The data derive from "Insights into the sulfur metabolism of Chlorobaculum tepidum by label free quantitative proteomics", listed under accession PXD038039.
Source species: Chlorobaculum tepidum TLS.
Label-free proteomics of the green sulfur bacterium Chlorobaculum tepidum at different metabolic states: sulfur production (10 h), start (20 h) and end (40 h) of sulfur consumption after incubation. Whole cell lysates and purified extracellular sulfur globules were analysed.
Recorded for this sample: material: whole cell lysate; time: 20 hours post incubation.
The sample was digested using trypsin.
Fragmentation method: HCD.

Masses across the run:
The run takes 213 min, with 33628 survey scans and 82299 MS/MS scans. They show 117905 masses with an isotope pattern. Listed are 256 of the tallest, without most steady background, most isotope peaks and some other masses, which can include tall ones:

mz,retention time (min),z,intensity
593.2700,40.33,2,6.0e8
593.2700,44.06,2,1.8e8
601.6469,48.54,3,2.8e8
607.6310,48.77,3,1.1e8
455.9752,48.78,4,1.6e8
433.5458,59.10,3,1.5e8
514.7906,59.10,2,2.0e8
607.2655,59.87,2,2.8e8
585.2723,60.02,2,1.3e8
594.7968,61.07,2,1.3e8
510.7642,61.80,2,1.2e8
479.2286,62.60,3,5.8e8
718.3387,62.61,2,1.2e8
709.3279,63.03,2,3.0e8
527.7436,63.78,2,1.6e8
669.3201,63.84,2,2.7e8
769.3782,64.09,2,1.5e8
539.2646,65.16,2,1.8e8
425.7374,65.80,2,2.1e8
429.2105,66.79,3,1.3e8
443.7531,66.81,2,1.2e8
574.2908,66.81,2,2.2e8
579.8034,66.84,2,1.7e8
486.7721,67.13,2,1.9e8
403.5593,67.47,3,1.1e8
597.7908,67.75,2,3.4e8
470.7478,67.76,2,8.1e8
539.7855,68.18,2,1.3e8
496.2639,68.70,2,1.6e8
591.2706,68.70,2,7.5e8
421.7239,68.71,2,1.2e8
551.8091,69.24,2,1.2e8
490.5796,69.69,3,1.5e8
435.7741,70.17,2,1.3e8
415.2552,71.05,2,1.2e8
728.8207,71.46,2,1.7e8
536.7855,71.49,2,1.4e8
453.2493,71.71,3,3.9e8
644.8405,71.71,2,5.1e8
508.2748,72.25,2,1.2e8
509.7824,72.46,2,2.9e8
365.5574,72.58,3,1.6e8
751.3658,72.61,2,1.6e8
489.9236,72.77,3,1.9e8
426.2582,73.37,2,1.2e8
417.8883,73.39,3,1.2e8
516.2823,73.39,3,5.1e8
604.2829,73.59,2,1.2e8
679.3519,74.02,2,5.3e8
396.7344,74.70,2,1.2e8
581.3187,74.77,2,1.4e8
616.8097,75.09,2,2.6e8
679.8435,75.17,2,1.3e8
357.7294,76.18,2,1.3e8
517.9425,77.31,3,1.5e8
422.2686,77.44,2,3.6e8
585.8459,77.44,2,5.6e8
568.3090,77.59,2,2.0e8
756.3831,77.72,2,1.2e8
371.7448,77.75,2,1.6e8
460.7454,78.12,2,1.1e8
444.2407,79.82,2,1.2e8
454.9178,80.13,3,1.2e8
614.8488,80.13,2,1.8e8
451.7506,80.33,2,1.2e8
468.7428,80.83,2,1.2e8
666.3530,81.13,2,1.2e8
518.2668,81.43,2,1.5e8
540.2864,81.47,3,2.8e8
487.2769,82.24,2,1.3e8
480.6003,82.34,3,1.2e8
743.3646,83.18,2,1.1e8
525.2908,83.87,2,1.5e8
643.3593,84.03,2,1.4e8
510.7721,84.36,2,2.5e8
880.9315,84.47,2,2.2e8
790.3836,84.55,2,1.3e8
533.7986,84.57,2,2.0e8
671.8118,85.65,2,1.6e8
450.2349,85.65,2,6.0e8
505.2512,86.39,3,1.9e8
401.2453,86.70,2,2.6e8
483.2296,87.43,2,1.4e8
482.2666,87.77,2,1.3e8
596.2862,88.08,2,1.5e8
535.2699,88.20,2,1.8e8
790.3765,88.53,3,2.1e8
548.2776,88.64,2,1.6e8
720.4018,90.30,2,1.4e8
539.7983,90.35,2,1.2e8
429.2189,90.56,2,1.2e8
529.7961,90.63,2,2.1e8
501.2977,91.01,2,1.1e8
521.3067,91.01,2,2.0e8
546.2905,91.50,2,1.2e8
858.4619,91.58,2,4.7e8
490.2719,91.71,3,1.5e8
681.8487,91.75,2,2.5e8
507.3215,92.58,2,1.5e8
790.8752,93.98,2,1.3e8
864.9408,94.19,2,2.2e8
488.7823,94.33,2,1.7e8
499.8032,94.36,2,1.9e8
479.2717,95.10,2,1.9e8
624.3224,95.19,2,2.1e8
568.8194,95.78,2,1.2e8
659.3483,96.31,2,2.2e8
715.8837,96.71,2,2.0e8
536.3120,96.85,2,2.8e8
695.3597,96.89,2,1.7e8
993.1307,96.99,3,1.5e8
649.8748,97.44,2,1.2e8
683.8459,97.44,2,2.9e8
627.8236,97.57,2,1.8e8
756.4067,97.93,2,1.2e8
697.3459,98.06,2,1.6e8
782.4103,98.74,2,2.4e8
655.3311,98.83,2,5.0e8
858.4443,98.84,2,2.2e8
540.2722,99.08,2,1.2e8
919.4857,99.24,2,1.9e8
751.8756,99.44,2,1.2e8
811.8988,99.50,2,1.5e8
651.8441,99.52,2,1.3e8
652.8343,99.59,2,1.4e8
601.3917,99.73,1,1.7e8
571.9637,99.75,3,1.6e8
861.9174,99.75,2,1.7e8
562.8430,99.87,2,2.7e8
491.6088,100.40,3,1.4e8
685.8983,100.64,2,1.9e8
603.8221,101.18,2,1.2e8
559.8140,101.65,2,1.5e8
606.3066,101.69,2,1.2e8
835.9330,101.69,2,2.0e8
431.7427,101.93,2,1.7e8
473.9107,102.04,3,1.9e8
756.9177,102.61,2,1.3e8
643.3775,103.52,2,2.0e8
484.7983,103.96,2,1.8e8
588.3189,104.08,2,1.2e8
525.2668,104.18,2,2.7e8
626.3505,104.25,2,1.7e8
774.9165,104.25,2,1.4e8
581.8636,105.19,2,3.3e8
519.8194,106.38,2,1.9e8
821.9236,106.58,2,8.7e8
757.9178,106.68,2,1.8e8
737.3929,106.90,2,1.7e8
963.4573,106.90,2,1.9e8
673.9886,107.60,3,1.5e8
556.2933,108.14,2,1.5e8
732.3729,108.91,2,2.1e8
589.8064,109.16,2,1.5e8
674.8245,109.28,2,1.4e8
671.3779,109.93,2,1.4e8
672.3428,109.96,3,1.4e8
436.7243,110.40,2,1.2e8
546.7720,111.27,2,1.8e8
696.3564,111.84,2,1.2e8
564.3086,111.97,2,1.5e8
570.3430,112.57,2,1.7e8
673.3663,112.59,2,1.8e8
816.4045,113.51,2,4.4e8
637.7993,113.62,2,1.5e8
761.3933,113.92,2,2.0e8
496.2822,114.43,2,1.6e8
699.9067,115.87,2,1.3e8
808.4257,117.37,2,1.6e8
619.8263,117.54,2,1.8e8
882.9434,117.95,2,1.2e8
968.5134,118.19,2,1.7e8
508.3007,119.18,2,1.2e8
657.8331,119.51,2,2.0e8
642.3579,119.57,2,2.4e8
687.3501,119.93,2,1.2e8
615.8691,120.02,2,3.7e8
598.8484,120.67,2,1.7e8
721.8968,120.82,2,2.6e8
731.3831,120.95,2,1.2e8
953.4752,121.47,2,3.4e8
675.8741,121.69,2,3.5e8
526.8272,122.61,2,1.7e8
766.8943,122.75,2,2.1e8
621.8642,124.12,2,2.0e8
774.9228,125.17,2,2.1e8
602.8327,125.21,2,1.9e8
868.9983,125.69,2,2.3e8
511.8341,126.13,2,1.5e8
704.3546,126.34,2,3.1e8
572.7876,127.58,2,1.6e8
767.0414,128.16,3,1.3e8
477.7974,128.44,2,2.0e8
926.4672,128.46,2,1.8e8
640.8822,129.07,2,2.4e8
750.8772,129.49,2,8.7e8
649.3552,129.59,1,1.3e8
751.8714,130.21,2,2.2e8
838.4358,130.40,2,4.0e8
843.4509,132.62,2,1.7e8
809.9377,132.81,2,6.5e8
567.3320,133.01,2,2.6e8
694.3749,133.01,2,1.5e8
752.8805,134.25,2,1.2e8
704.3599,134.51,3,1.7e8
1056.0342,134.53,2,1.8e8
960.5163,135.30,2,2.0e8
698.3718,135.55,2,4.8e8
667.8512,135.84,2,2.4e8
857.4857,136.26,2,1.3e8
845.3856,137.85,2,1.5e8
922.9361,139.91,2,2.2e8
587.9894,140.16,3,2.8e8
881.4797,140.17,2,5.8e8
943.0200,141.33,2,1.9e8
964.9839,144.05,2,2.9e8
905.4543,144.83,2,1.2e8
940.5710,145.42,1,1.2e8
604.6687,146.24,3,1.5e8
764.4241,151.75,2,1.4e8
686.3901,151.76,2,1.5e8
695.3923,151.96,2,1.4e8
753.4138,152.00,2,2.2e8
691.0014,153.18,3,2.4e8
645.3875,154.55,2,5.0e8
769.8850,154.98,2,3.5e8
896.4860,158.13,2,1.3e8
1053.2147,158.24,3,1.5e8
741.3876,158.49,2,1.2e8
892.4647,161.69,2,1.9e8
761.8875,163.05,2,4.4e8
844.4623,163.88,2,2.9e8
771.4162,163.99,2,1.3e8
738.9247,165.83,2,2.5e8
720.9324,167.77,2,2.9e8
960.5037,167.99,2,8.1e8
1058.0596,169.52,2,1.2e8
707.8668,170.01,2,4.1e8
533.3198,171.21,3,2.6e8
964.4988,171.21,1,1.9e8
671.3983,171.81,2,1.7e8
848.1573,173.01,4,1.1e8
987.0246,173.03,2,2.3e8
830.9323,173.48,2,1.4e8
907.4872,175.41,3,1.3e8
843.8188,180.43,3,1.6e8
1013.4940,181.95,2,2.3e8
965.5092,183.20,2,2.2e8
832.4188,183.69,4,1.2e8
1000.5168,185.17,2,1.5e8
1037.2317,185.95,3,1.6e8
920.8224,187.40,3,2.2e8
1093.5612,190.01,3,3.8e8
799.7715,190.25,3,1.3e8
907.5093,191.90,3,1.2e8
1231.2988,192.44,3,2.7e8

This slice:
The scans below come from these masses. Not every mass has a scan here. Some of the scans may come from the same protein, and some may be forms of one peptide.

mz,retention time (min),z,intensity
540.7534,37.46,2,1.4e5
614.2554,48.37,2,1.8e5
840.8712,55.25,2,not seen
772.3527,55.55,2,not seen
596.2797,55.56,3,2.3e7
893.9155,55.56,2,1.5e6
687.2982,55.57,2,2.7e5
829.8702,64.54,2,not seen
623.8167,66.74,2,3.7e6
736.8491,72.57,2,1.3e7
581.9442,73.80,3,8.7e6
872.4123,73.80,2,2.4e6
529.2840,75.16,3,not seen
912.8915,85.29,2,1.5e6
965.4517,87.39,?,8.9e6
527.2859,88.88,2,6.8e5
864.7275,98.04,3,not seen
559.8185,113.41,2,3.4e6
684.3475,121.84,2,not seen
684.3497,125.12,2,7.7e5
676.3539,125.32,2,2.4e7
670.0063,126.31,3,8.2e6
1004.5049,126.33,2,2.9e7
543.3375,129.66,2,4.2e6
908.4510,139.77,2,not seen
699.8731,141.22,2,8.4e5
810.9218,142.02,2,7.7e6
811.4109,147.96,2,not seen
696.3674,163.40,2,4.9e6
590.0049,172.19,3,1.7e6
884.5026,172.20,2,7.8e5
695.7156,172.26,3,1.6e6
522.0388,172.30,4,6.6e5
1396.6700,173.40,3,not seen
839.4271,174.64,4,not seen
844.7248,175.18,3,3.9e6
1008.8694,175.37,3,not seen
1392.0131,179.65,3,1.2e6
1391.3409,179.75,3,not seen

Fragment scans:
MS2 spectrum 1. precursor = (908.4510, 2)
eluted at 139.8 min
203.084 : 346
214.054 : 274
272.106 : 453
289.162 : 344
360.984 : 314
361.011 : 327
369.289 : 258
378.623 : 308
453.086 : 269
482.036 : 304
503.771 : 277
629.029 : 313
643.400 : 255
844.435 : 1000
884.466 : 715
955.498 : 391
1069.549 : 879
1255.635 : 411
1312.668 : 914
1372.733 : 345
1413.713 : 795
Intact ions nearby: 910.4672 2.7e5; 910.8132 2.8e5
Candidate: AMSLTGSVNAGSAAYFLR (confidence 90%)
Peak identities:
203.084	b2
272.106	b3-H2O
884.466	y8
955.498	y9
1069.549	y10
1255.635	y12
1312.668	y13
1413.713	y14

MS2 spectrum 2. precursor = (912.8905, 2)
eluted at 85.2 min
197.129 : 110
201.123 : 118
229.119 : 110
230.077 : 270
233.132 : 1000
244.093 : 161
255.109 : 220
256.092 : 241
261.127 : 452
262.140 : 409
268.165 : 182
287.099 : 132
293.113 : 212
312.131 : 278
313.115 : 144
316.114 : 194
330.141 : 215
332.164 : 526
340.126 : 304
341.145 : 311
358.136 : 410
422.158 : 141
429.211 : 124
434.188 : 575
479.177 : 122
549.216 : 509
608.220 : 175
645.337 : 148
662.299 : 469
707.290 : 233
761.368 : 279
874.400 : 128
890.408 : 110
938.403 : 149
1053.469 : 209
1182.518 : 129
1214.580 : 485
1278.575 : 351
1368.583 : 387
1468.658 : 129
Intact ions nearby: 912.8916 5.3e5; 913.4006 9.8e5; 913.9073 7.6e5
Candidate: no reliable match

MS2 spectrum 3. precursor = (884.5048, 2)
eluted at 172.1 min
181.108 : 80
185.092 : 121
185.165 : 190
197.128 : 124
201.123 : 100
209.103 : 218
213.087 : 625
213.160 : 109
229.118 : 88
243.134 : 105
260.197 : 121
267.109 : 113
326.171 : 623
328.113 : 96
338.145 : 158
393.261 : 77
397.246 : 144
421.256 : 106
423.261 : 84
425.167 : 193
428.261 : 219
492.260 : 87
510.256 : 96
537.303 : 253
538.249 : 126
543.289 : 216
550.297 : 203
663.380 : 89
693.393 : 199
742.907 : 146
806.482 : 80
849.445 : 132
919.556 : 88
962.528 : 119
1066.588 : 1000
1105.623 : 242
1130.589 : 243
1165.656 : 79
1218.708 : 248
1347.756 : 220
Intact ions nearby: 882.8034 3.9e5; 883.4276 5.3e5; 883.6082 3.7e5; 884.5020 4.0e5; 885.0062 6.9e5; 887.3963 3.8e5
Candidate: VIAHELGELLGVGGYLK (confidence 99%)
Peak identities:
185.165	a2
213.160	b2
260.197	y2
338.145	int AHE
393.261	a4
421.256	b4
423.261	y3
537.303	y5
550.297	b5
663.380	b6
693.393	y7
742.907	y14 2+
806.482	y8
849.445	b8
919.556	y9
962.528	b9
1105.623	y11
1218.708	y12
1347.756	y13

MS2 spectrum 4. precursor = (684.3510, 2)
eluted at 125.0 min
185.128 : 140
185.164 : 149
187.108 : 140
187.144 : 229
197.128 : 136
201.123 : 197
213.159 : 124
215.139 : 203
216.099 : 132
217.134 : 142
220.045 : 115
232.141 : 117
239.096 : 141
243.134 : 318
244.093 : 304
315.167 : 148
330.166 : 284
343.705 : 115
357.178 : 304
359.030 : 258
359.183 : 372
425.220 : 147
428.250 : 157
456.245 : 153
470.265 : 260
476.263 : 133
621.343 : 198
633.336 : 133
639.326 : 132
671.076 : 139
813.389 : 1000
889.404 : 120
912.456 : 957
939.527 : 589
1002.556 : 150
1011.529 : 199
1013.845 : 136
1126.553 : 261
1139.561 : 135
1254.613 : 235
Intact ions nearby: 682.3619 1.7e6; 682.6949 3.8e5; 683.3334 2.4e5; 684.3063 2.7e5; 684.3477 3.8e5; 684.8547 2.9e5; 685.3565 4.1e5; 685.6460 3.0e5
Candidate: IGADVVSSYVW(ox)R (confidence 70%)
Peak identities:
244.093	int GAD
357.178	b4
359.183	y2-H2O
428.250	a5
456.245	b5
476.263	y3
639.326	y4
813.389	y6
912.456	y7
1011.529	y8
1126.553	y9
1254.613	y11

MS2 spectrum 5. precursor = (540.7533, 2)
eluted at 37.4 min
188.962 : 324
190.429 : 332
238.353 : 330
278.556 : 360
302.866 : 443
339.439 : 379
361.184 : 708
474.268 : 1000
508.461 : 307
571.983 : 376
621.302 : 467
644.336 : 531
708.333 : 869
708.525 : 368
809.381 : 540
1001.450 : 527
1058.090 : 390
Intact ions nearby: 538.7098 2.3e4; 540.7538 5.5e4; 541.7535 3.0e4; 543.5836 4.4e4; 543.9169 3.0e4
Candidate: EAATSM(ox)IGER (confidence 99%)
Peak identities:
361.184	y3
474.268	y4
621.302	y5
644.336	y6-CH4SO
708.333	y6
809.381	y7

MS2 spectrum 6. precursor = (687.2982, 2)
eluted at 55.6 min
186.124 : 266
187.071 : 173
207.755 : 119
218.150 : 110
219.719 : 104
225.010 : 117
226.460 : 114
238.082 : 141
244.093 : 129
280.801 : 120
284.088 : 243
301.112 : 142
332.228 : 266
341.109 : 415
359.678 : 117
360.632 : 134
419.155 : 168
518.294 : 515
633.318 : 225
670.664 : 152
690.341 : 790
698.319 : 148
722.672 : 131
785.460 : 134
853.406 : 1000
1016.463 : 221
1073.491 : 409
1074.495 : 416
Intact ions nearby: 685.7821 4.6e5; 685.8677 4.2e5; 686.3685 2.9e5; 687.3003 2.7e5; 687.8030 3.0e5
Candidate: GNEGYYGDGEGKK (confidence 90%)
Peak identities:
186.124	int GK
187.071	int EG
244.093	int NE
284.088	b3-NH3
301.112	b3
332.228	y3
341.109	b4-NH3
518.294	y5
633.318	y6
690.341	y7
853.406	y8
1016.463	y9
1073.491	y10
1074.495	y10 iso1

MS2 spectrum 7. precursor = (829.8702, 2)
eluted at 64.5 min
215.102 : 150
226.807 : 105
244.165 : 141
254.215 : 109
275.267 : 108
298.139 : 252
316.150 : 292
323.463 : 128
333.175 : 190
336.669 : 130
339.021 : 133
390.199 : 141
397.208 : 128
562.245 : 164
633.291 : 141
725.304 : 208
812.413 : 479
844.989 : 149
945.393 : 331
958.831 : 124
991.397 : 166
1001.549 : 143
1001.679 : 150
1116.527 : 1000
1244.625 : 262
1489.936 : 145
Candidate: ATAGLGNEGYYGDGEGK (confidence 90%)
Peak identities:
316.150	y3-NH3
333.175	y3
390.199	y4
562.245	y6
725.304	y7
945.393	y9

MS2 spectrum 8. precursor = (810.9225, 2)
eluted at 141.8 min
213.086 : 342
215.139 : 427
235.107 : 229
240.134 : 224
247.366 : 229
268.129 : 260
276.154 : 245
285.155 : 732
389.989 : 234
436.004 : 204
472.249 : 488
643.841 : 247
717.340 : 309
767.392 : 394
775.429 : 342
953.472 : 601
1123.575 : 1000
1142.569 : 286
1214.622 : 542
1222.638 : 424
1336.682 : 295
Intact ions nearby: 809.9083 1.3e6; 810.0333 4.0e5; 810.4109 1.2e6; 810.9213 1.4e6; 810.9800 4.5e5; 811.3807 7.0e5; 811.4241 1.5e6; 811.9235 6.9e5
Candidate: NGLNVGLWGSYAIEK (confidence 90%)
Peak identities:
235.107	int YA
268.129	b3-NH3
276.154	y2
285.155	b3
767.392	y7
953.472	y8
1123.575	y10
1222.638	y11
1336.682	y12

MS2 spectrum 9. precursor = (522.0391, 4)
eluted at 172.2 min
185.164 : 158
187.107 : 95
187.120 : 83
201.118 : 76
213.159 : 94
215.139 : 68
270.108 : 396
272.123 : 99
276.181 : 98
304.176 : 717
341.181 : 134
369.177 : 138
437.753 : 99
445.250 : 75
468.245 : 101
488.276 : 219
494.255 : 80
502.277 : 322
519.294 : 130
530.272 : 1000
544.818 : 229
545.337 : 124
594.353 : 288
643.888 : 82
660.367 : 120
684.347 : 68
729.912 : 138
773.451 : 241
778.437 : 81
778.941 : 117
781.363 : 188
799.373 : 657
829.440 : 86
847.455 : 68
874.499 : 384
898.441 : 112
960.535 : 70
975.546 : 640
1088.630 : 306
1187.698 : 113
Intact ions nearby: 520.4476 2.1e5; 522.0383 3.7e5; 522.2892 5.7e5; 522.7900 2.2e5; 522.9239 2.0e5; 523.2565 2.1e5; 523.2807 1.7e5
Candidate: RFPEPGDVVLTTIDRLEK (confidence 99%)
Peak identities:
185.164	int VL-CO
201.118	b3 2+
213.159	int VL
215.139	int LT
270.108	int PGD
272.123	int GDV
276.181	a2
304.176	b2
369.177	int PGDV
437.753	y7 2+
468.245	int PGDVV
488.276	y8 2+
502.277	a4
519.294	y14 3+
530.272	b4
544.818	y9 2+
545.337	y4
594.353	y10 2+
643.888	y11 2+
660.367	y5
684.347	b6
729.912	y13 2+
773.451	y6
778.437	y14 2+
778.941	y14 2+ iso1
781.363	b7-H2O
799.373	b7
874.499	y7
898.441	b8
975.546	y8
1088.630	y9
1187.698	y10

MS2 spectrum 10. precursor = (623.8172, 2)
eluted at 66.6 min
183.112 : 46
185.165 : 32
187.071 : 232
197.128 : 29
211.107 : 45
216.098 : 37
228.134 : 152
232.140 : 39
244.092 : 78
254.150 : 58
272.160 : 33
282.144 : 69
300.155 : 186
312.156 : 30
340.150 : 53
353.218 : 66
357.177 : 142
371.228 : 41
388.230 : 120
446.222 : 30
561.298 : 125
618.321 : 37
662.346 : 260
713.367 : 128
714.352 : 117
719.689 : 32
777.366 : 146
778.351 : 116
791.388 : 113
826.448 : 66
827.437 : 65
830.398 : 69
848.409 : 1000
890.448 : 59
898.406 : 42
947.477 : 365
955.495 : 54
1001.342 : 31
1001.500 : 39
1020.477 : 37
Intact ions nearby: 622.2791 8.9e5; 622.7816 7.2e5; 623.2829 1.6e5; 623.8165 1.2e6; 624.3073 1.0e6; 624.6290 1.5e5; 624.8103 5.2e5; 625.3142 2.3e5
Candidate: EGLVGETGTVER (confidence 99%)
Peak identities:
187.071	b2
272.160	a3
282.144	b3-H2O
300.155	b3
561.298	y5
662.346	y6
791.388	y7
830.398	y8-H2O
848.409	y8
947.477	y9
Looks chimeric with: LNELGAM(ox)NGVGR, 2+, precursor 623.81. Ions: b2 228.134, y2 232.140, b3 357.177, y4 388.230, y8 777.366, y9 890.448

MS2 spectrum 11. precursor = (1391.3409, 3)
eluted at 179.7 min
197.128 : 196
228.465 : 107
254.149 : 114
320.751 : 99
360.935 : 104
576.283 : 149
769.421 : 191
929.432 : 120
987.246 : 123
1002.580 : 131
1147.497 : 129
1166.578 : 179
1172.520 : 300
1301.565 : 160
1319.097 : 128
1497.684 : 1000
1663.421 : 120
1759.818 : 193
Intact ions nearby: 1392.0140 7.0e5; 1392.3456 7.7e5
Candidate: YKEVDLTVSMPVGPVTFAVTDYYVPVEGGETNTFDFGK (confidence 60%)
Peak identities:
197.128	int PV
254.149	int PVG
929.432	y8
1166.578	b10
1172.520	y11
1301.565	y12
1497.684	y14
1759.818	y16

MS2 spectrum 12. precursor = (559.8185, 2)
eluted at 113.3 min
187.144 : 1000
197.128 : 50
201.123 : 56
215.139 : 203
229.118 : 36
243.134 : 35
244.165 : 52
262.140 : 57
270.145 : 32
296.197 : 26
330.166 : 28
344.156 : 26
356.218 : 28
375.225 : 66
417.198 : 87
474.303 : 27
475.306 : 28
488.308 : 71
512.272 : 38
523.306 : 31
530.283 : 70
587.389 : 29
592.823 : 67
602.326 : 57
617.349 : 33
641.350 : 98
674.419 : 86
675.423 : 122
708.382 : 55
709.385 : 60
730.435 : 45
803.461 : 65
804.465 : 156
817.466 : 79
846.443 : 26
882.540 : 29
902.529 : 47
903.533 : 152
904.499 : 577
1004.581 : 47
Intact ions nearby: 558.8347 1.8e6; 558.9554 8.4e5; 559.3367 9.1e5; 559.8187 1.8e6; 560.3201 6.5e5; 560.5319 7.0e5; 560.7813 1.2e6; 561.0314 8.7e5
Candidate: TISSLELLDK (confidence 99%)
Peak identities:
187.144	a2
197.128	b2-H2O
201.123	int IS
215.139	b2
229.118	int LD
243.134	int LE
262.140	y2
330.166	int SLE
356.218	int LEL
375.225	y3
417.198	int SSLE
488.308	y4
617.349	y5
730.435	y6
817.466	y7
904.499	y8
Looks chimeric with: LTVESLVVTR, 2+, precursor 558.83. Ions: y4 474.303, b5 530.283, y5 587.389, y6 674.419, y7 803.461, y8 902.529

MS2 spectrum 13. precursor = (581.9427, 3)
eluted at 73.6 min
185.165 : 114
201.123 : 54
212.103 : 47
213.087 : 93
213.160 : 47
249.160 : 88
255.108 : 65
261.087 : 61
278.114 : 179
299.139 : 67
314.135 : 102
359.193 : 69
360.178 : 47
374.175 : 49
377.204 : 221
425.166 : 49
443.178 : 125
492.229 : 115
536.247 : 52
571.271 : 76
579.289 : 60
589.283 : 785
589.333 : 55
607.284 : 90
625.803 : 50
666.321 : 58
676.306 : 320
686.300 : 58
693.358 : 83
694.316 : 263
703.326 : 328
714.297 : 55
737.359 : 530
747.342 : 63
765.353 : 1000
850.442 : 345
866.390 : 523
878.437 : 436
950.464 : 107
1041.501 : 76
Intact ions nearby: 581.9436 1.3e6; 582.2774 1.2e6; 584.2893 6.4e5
Candidate: DRYTASAIYNPDTEK (confidence 99%)
Peak identities:
212.103	int NP
213.087	int PD
255.108	b2-NH3
278.114	int YN
314.135	int PDT
359.193	y3-H2O
360.178	y3-NH3
374.175	b7-H2O 2+
377.204	y3
443.178	int PDTE
492.229	y4
536.247	b4
571.271	y5-H2O
579.289	a5
589.283	y5
607.284	b5
666.321	a6
676.306	b6-H2O
686.300	y6-NH3
694.316	b6
703.326	y6
737.359	a7
747.342	b7-H2O
765.353	b7
850.442	a8
866.390	y7
878.437	b8
1041.501	b9

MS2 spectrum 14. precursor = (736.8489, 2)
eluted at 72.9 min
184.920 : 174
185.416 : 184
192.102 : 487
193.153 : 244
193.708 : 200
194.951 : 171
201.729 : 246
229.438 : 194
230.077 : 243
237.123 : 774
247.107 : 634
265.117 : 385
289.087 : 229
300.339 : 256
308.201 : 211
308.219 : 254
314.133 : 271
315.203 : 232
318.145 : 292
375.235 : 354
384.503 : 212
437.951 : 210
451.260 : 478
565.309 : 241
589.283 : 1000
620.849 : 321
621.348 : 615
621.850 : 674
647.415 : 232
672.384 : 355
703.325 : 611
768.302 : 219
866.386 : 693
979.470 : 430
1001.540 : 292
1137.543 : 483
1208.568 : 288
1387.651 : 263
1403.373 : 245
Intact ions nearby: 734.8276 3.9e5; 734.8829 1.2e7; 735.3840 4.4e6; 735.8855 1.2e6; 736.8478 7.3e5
Relative to scan 13, the neutral mass is about 271.12 Da lighter. Recurring here: scan 13's y5, y6 and y7. Moved by the same mass: that scan's b4 to 265.117 (b2 here).
Candidate: YTASAIYNPDTEK (confidence 99%)
Peak identities:
237.123	a2
247.107	b2-H2O
265.117	b2
314.133	int PDT
318.145	b3-H2O
589.283	y5
703.325	y6
866.386	y7
979.470	y8
1137.543	y10
1208.568	y11

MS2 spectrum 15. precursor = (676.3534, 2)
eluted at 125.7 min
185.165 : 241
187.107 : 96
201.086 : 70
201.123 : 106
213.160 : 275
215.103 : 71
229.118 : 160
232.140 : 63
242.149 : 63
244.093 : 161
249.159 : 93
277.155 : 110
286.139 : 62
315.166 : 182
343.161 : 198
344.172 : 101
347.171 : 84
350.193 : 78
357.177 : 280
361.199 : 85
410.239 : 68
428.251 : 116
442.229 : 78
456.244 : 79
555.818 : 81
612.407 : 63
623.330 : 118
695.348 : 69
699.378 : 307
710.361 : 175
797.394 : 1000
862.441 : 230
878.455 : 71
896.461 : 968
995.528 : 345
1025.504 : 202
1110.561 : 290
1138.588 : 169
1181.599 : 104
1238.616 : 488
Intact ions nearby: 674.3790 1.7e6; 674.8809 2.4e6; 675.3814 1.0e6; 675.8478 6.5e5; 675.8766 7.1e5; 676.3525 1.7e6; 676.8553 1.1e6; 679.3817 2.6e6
Candidate: IGADVVSSYVWR (confidence 99%)
Peak identities:
187.107	int VS
215.103	int DV
242.149	b3
244.093	int GAD
286.139	int ADV
343.161	int GADV
344.172	y2-NH3
357.177	b4
361.199	y2
428.251	a5
456.244	b5
623.330	y4
710.361	y5
797.394	y6
878.455	y7-H2O
896.461	y7
995.528	y8
1110.561	y9
1181.599	y10
1238.616	y11

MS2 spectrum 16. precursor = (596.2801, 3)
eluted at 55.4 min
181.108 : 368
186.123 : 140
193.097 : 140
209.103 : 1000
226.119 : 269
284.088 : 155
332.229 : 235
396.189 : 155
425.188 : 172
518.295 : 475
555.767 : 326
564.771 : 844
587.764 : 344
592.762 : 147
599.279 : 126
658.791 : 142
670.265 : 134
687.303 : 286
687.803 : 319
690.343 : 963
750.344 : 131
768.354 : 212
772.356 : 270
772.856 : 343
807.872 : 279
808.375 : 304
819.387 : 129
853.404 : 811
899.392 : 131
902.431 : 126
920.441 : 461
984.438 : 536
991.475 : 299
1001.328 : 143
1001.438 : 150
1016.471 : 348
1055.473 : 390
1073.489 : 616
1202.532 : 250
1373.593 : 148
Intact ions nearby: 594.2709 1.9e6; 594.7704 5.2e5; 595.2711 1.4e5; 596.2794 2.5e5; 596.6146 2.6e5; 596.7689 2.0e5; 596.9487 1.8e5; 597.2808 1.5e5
Compared with scan 7, this peptide measures about 128.09 Da heavier. Shifted by that mass: scan 7's y4 to 518.295 (y5 here), y6 to 690.343 (y7 here), y7 to 853.404 (y8 here), y9 to 1073.489 (y10 here).
Candidate: ATAGLGNEGYYGDGEGKK (confidence 99%)
Peak identities:
186.123	int GK
226.119	b3-H2O
332.229	y3
518.295	y5
592.762	y11-H2O 2+
658.791	y12 2+
687.303	y13 2+
687.803	y13 2+ iso1
690.343	y7
772.356	y15 2+
772.856	y15 2+ iso1
807.872	y16 2+
808.375	y16 2+ iso1
853.404	y8
1016.471	y9
1055.473	y10-H2O
1073.489	y10
1202.532	y11
1373.593	y13

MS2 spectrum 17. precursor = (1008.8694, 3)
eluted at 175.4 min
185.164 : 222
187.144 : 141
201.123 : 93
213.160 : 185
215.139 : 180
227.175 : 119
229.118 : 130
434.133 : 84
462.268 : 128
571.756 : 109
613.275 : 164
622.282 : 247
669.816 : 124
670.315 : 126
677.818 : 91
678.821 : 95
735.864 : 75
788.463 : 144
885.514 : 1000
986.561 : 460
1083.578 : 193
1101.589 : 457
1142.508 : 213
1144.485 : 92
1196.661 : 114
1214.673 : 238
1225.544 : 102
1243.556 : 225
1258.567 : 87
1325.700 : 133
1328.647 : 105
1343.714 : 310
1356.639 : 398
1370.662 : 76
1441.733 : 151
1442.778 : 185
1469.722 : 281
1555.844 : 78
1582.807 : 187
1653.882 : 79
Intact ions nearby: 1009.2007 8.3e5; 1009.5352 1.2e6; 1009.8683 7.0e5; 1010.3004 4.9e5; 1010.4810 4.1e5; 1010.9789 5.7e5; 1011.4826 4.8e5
Candidate: VLDEANRDNDTLLLVELDTPGGLVSSLR (confidence 99%)
Peak identities:
185.164	a2
187.144	int TL-CO
201.123	int SL
213.160	b2
215.139	int TL
227.175	int LL
229.118	int LD
462.268	y4
571.756	b10 2+
613.275	b11-H2O 2+
622.282	b11 2+
669.816	b12-H2O 2+
670.315	b12-NH3 2+
678.821	b12 2+
788.463	y8
885.514	y9
986.561	y10
1083.578	y11-H2O
1101.589	y11
1142.508	b10
1196.661	y12-H2O
1214.673	y12
1225.544	b11-H2O
1243.556	b11
1328.647	a12
1343.714	y13
1356.639	b12
1441.733	a13
1442.778	y14
1469.722	b13
1582.807	b14

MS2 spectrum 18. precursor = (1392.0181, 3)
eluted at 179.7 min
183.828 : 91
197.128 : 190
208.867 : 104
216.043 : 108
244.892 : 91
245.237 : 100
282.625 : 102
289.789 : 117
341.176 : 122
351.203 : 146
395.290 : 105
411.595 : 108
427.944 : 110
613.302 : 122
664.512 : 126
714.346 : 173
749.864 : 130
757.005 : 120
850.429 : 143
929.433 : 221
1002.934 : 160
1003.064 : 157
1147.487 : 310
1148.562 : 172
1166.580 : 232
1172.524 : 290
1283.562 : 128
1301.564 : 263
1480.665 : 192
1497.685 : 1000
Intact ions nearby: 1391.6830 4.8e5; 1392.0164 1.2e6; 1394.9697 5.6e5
Candidate: YKEVDLTVSMPVGPVTFAVTDYYVPVEGGETNTFDFGK picked at isotope +2 (confidence 60%)
Peak identities:
197.128	int PV
351.203	y3
613.302	y5
714.346	y6
850.429	b16-NH3 2+
929.433	y8
1148.562	b10-H2O
1166.580	b10
1172.524	y11
1283.562	y12-H2O
1301.564	y12
1480.665	y14-NH3
1497.685	y14

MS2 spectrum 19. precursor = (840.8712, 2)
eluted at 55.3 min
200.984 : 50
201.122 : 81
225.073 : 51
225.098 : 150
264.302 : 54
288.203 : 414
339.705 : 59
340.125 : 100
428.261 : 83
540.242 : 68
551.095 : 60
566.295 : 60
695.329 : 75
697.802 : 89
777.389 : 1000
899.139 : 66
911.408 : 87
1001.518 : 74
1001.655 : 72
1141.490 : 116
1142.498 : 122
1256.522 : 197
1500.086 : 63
Candidate: TVSHDTESEEYDLR (confidence 99%)
Peak identities:
201.122	b2
288.203	y2
340.125	int SHD
540.242	b5
566.295	y4
695.329	y5
911.408	y7
1141.490	y9
1142.498	y9 iso1
1256.522	y10

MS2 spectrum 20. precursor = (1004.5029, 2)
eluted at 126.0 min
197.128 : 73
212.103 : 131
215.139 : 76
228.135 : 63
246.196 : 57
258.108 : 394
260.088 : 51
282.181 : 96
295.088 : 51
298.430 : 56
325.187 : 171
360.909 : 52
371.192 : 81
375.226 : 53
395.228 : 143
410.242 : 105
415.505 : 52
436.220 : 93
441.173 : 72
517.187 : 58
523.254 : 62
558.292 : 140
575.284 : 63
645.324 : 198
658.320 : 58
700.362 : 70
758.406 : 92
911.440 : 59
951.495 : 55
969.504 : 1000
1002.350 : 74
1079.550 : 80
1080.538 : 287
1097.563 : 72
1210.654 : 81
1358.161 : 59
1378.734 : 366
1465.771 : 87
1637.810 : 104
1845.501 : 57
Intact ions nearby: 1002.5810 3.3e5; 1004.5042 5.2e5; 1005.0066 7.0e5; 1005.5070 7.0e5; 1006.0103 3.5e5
Candidate: GAEIGDSPAIQPNLSYTFK (confidence 99%)
Peak identities:
212.103	int PN
228.135	int NL
258.108	b3
260.088	int GDS
282.181	int PAI
325.187	int PNL
371.192	b4
395.228	y3
410.242	int PAIQ
558.292	y4
575.284	int PNLSY
645.324	y5
758.406	y6
911.440	b10
951.495	y8-H2O
969.504	y8
1079.550	y9-H2O
1080.538	y9-NH3
1097.563	y9
1210.654	y10
1378.734	y12
1465.771	y13
1637.810	y15

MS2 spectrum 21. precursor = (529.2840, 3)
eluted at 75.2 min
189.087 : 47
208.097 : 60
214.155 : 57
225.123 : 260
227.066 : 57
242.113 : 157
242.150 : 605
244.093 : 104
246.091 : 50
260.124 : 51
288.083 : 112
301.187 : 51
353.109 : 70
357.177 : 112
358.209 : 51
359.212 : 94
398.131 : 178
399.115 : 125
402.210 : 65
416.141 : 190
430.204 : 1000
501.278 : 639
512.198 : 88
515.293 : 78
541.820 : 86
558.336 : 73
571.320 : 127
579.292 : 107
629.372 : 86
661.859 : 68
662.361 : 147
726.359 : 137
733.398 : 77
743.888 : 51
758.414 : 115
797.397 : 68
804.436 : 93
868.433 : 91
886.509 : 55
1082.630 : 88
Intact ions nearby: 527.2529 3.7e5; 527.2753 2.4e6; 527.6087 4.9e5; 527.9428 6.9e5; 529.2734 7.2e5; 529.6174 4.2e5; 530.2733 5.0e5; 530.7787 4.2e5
Candidate: VM(ox)QEPVKEAAQLAR (confidence 90%)
Peak identities:
541.820	y10 2+
558.336	y5
629.372	y6
661.859	y12-NH3 2+
743.888	y13 2+
758.414	y7
886.509	y8
1082.630	y10
Looks chimeric with: STAAFGM(ox)LSR, 2+, precursor 528.76. Ions: b2 189.087, b3 260.124, y5 579.292, y6 726.359, y7 797.397, y8 868.433

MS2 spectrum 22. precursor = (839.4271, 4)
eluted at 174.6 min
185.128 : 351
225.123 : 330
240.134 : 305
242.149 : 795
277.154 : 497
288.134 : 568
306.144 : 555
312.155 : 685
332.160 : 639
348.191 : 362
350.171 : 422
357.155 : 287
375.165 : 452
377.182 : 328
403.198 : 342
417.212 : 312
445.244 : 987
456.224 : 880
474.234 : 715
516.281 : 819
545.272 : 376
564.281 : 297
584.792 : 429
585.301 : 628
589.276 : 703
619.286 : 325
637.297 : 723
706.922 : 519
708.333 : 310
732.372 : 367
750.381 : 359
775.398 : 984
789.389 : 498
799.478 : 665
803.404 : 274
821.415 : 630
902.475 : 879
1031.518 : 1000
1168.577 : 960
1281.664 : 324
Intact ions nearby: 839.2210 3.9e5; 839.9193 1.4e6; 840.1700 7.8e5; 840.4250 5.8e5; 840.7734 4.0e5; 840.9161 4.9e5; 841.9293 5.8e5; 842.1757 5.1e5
Candidate: unknown

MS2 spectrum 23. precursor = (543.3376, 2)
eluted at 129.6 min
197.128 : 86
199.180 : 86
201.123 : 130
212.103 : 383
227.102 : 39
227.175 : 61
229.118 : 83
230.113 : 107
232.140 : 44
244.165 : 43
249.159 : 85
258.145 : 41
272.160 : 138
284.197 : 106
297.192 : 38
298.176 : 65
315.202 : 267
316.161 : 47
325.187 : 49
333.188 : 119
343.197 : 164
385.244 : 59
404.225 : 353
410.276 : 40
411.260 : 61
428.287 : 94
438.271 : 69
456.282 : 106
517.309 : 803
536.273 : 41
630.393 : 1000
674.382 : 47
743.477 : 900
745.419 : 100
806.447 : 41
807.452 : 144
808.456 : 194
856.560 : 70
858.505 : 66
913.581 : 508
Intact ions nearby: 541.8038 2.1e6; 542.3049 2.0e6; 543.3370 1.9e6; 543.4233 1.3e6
Candidate: ATGLLILATGR (confidence 99%)
Peak identities:
199.180	int LL-CO
212.103	b3-H2O
227.175	int LL
230.113	b3
232.140	y2
272.160	int TGL
284.197	int GLL
315.202	a4
316.161	y3-NH3
325.187	b4-H2O
333.188	y3
343.197	b4
385.244	int TGLL
404.225	y4
428.287	a5
438.271	b5-H2O
456.282	b5
517.309	y5
630.393	y6
743.477	y7
856.560	y8
913.581	y9

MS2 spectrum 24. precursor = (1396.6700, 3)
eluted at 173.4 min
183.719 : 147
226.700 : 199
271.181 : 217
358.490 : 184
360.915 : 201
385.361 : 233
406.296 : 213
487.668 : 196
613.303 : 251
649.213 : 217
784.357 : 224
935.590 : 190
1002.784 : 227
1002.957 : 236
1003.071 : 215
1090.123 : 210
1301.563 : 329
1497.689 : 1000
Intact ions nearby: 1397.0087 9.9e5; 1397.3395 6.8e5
Candidate: YKEVDLTVSM(ox)PVGPVTFAVTDYYVPVEGGETNTFDFGK (confidence 60%)
Peak identities:
613.303	y5
1301.563	y12
1497.689	y14

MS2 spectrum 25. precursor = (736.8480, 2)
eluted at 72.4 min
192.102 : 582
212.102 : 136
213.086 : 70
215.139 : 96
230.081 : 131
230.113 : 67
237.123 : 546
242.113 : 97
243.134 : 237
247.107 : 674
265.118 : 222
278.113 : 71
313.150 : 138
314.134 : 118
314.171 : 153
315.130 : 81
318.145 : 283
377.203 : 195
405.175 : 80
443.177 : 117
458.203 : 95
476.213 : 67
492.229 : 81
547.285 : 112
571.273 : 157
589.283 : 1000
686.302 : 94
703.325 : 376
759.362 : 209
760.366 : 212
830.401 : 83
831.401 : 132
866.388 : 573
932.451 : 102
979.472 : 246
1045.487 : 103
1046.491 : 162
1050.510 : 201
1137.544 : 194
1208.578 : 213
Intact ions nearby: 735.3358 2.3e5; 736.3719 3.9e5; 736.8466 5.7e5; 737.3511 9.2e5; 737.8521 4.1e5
The same precursor as scan 14. The peaks in common include that scan's b2, y5, y6, y7, y8, y10 and y11.
Candidate: YTASAIYNPDTEK (confidence 99%)
Peak identities:
212.102	int NP
213.086	int PD
230.113	int ASA
237.123	a2
247.107	b2-H2O
265.118	b2
278.113	int YN
314.134	int PDT
318.145	b3-H2O
377.203	y3
405.175	b4-H2O
443.177	int PDTE
476.213	b5-H2O
492.229	y4
571.273	y5-H2O
589.283	y5
686.302	y6-NH3
703.325	y6
866.388	y7
979.472	y8
1050.510	y9
1137.544	y10
1208.578	y11
Looks chimeric with: IEALNTAPDATEAR, 2+, precursor 736.37. Ions: b2 243.134, b3 314.171, y5 547.285, y7 759.362, y8 830.401, y10 1045.487

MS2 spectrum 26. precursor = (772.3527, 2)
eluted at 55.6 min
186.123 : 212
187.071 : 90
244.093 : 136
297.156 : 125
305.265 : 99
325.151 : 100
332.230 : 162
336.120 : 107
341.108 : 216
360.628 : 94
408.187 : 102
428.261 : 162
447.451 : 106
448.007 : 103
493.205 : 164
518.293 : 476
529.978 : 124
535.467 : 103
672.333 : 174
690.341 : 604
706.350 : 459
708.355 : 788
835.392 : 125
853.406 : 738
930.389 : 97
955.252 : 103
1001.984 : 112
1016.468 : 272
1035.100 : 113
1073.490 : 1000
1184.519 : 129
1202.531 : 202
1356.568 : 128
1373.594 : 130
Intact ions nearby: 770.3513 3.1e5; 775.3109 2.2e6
Against scan 6, the neutral mass is about 170.11 Da heavier. The peaks in common include that scan's y3, y5, y7, y8, y9 and y10.
Candidate: GLGNEGYYGDGEGKK (confidence 99%)
Peak identities:
186.123	int GK
187.071	int EG
244.093	int NE
325.151	b4-NH3
332.230	y3
336.120	int YGD
518.293	y5
672.333	y7-H2O
690.341	y7
835.392	y8-H2O
853.406	y8
1016.468	y9
1073.490	y10
1184.519	y11-H2O
1202.531	y11
1356.568	y13-NH3
1373.594	y13

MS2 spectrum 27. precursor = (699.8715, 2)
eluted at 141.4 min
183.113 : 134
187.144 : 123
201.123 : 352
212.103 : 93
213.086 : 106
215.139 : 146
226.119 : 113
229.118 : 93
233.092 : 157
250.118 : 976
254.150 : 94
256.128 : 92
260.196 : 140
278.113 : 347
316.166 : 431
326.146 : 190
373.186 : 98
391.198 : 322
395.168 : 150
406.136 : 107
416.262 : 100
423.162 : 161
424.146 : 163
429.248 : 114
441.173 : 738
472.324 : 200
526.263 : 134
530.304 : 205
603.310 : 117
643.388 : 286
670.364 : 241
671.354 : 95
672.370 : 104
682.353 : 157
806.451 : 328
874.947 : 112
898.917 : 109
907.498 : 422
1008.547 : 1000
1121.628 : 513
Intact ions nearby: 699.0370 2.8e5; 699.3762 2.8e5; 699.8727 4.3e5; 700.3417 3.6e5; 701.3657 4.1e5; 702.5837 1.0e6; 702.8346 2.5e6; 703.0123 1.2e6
Candidate: NYLTTYLNGALR (confidence 99%)
Peak identities:
187.144	int LT-CO
215.139	int LT
250.118	a2
278.113	b2
373.186	b3-H2O
391.198	b3
416.262	y4
530.304	y5
643.388	y6
806.451	y7
907.498	y8
1008.547	y9
1121.628	y10

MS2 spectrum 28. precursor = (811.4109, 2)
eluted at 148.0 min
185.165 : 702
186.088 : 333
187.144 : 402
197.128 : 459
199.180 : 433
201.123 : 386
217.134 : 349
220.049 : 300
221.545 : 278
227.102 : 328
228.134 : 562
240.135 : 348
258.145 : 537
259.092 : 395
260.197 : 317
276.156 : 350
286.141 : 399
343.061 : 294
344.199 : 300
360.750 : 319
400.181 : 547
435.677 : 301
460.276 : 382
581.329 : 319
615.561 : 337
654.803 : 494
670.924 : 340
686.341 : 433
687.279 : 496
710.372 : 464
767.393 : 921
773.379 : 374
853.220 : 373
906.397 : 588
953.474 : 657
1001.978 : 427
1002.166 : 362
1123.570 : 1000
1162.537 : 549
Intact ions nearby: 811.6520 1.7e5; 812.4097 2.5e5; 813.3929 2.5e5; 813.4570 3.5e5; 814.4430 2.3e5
Compared with scan 8, this peptide measures about 0.98 Da heavier. Recurring here: scan 8's y2, y7, y8 and y10.
Candidate: N(deam)GLNVGLWGSYAIEK (confidence 98%)
Peak identities:
258.145	a3
276.156	y2
286.141	b3
400.181	b4
460.276	y4
710.372	y6
767.393	y7
953.474	y8
1123.570	y10

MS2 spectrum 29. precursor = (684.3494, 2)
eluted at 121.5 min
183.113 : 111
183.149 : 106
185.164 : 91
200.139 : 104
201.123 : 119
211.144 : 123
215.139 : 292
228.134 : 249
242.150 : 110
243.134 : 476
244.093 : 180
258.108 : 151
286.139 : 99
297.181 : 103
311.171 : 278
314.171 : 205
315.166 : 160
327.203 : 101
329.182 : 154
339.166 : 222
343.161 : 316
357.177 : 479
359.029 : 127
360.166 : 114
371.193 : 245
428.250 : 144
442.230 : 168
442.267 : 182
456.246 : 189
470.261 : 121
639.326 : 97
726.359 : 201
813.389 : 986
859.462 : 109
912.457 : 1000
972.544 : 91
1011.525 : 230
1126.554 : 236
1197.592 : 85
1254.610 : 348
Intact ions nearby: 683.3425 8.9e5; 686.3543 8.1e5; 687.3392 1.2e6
Relative to scan 15, this peptide measures about 15.99 Da heavier. Shared peaks include scan 15's b3, b4 and b5. Moved by the same mass: that scan's y4 to 639.326, y5 to 726.359, y6 to 813.389, y7 to 912.457, y8 to 1011.525.
Candidate: IGADVVSSYVW(ox)R (confidence 75%)
Peak identities:
242.150	b3
244.093	int GAD
286.139	int ADV
314.171	int DVV
329.182	a4
339.166	b4-H2O
343.161	int GADV
357.177	b4
360.166	y2-NH3
428.250	a5
456.246	b5
639.326	y4
726.359	y5
813.389	y6
912.457	y7
1011.525	y8
1126.554	y9
1197.592	y10
1254.610	y11

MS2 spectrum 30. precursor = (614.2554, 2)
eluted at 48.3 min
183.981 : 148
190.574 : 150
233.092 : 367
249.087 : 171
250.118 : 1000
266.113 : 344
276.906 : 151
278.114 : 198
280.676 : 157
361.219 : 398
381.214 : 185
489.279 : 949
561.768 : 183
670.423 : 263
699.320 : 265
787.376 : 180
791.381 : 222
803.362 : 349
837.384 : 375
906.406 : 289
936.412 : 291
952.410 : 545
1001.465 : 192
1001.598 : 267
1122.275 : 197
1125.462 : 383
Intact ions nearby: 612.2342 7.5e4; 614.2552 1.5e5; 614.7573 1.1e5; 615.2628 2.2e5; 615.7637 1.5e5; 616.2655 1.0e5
Candidate: not identified

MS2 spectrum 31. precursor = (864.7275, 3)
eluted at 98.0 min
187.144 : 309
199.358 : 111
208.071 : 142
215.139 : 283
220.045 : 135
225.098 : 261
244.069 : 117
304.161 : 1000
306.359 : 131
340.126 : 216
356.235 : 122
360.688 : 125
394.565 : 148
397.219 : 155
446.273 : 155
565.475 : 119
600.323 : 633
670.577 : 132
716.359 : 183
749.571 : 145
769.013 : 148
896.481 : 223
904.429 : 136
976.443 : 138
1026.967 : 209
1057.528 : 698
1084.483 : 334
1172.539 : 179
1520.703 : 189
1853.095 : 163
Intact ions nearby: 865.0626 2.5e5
Candidate: TVSHDTESEEYDLRDVPSLDER (confidence 90%)
Peak identities:
304.161	y2
340.126	int SHD
600.323	y10 2+
716.359	y6
769.013	y19 3+
976.443	y16 2+
1026.967	y17 2+
1084.483	y18 2+

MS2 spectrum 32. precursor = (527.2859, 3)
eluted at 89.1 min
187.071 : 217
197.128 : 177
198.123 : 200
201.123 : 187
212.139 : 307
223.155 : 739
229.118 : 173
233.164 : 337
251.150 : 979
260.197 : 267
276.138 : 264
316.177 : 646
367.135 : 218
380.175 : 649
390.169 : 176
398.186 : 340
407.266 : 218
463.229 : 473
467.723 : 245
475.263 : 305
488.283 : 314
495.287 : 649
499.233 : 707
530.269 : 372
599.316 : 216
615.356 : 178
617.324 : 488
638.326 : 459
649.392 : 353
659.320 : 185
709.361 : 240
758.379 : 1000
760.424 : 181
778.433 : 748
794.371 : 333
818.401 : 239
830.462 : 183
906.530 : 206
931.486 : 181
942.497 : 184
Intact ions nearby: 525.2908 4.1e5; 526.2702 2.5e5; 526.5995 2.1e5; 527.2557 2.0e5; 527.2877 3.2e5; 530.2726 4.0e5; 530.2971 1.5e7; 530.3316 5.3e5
Candidate: none found
Seems to contain ions of: M(ox)KELEFLK, 2+, precursor 527.29. Ions: y2 260.197, b2 276.138, y3 407.266, y5 649.392, y6 778.433, b6 794.371, y7 906.530

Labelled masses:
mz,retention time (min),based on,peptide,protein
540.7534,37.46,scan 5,EAATSM(ox)IGER,truB
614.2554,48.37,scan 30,no label,-
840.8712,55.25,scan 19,TVSHDTESEEYDLR,truB
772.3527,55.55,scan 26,GLGNEGYYGDGEGKK,Uncharacterized protein (Q8KDR1)
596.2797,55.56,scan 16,ATAGLGNEGYYGDGEGKK,Uncharacterized protein (Q8KDR1)
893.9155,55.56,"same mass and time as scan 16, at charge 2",ATAGLGNEGYYGDGEGKK,Uncharacterized protein (Q8KDR1)
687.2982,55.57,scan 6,GNEGYYGDGEGKK,Uncharacterized protein (Q8KDR1)
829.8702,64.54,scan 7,ATAGLGNEGYYGDGEGK,Uncharacterized protein (Q8KDR1)
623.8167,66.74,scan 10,EGLVGETGTVER,nfeD
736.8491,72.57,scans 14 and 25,YTASAIYNPDTEK,Uncharacterized protein (Q8KDR1)
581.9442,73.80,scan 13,DRYTASAIYNPDTEK,Uncharacterized protein (Q8KDR1)
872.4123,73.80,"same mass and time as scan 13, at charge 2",DRYTASAIYNPDTEK,Uncharacterized protein (Q8KDR1)
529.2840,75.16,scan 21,VM(ox)QEPVKEAAQLAR,"Membrane protein, putative (Q8KFG3)"
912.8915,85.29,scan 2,no label,-
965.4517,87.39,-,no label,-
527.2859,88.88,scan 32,no label,-
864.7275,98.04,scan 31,TVSHDTESEEYDLRDVPSLDER,truB
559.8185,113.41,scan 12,TISSLELLDK,truB
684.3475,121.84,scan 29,IGADVVSSYVW(ox)R (uncertain),"Uncharacterized protein (Q8KDR1), if the peptide is right"
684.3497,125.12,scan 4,IGADVVSSYVW(ox)R (uncertain),"Uncharacterized protein (Q8KDR1), if the peptide is right"
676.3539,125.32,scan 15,IGADVVSSYVWR,Uncharacterized protein (Q8KDR1)
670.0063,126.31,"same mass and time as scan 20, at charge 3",GAEIGDSPAIQPNLSYTFK,Uncharacterized protein (Q8KDR1)
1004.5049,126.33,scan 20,GAEIGDSPAIQPNLSYTFK,Uncharacterized protein (Q8KDR1)
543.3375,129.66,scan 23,ATGLLILATGR,truB
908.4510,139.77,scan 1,AMSLTGSVNAGSAAYFLR,nfeD
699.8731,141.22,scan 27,NYLTTYLNGALR,"Membrane protein, putative (Q8KFG3)"
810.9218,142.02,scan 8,NGLNVGLWGSYAIEK,Uncharacterized protein (Q8KDR1)
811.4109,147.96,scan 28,N(deam)GLNVGLWGSYAIEK,Uncharacterized protein (Q8KDR1)
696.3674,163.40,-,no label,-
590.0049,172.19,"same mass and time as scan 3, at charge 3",VIAHELGELLGVGGYLK,truB
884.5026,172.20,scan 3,VIAHELGELLGVGGYLK,truB
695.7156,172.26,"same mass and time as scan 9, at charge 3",RFPEPGDVVLTTIDRLEK,"Membrane protein, putative (Q8KFG3)"
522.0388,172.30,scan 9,RFPEPGDVVLTTIDRLEK,"Membrane protein, putative (Q8KFG3)"
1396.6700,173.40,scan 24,YKEVDLTVSM(ox)PVGPVTFAVTDYYVPVEGGETNTFDFGK (uncertain),"Uncharacterized protein (Q8KDR1), if the peptide is right"
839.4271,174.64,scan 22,no label,-
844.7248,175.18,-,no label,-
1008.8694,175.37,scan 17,VLDEANRDNDTLLLVELDTPGGLVSSLR,nfeD
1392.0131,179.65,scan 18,YKEVDLTVSMPVGPVTFAVTDYYVPVEGGETNTFDFGK picked at isotope +2 (uncertain),"Uncharacterized protein (Q8KDR1), if the peptide is right"
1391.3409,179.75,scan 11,YKEVDLTVSMPVGPVTFAVTDYYVPVEGGETNTFDFGK (uncertain),"Uncharacterized protein (Q8KDR1), if the peptide is right"

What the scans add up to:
- Scans 1, 10 and 17: 3 peptides of NfeD protein (nfeD, Q8KE94). These scans cover residues 33-78 and 376-387 of its 437 residues.
- Scans 3, 5, 12, 19, 23 and 31: 6 peptides of tRNA pseudouridine synthase B (truB, Q8KFS9). These scans cover residues 57-67, 71-80, 92-113, 117-126 and 190-206 of its 240 residues.
- Scans 6, 7, 8, 13, 14, 15, 16, 20, 25, 26 and 28: 9 peptides of Uncharacterized protein (CT0984, Q8KDR1). These scans cover residues 31-76, 177-194 and 207-221 of its 230 residues. Scans 4, 11, 18, 24 and 29 may belong here too.
- Scans 9, 21 and 27: 3 peptides of Membrane protein, putative (CT0363, Q8KFG3). These scans cover residues 54-65, 439-452 and 479-496 of its 521 residues.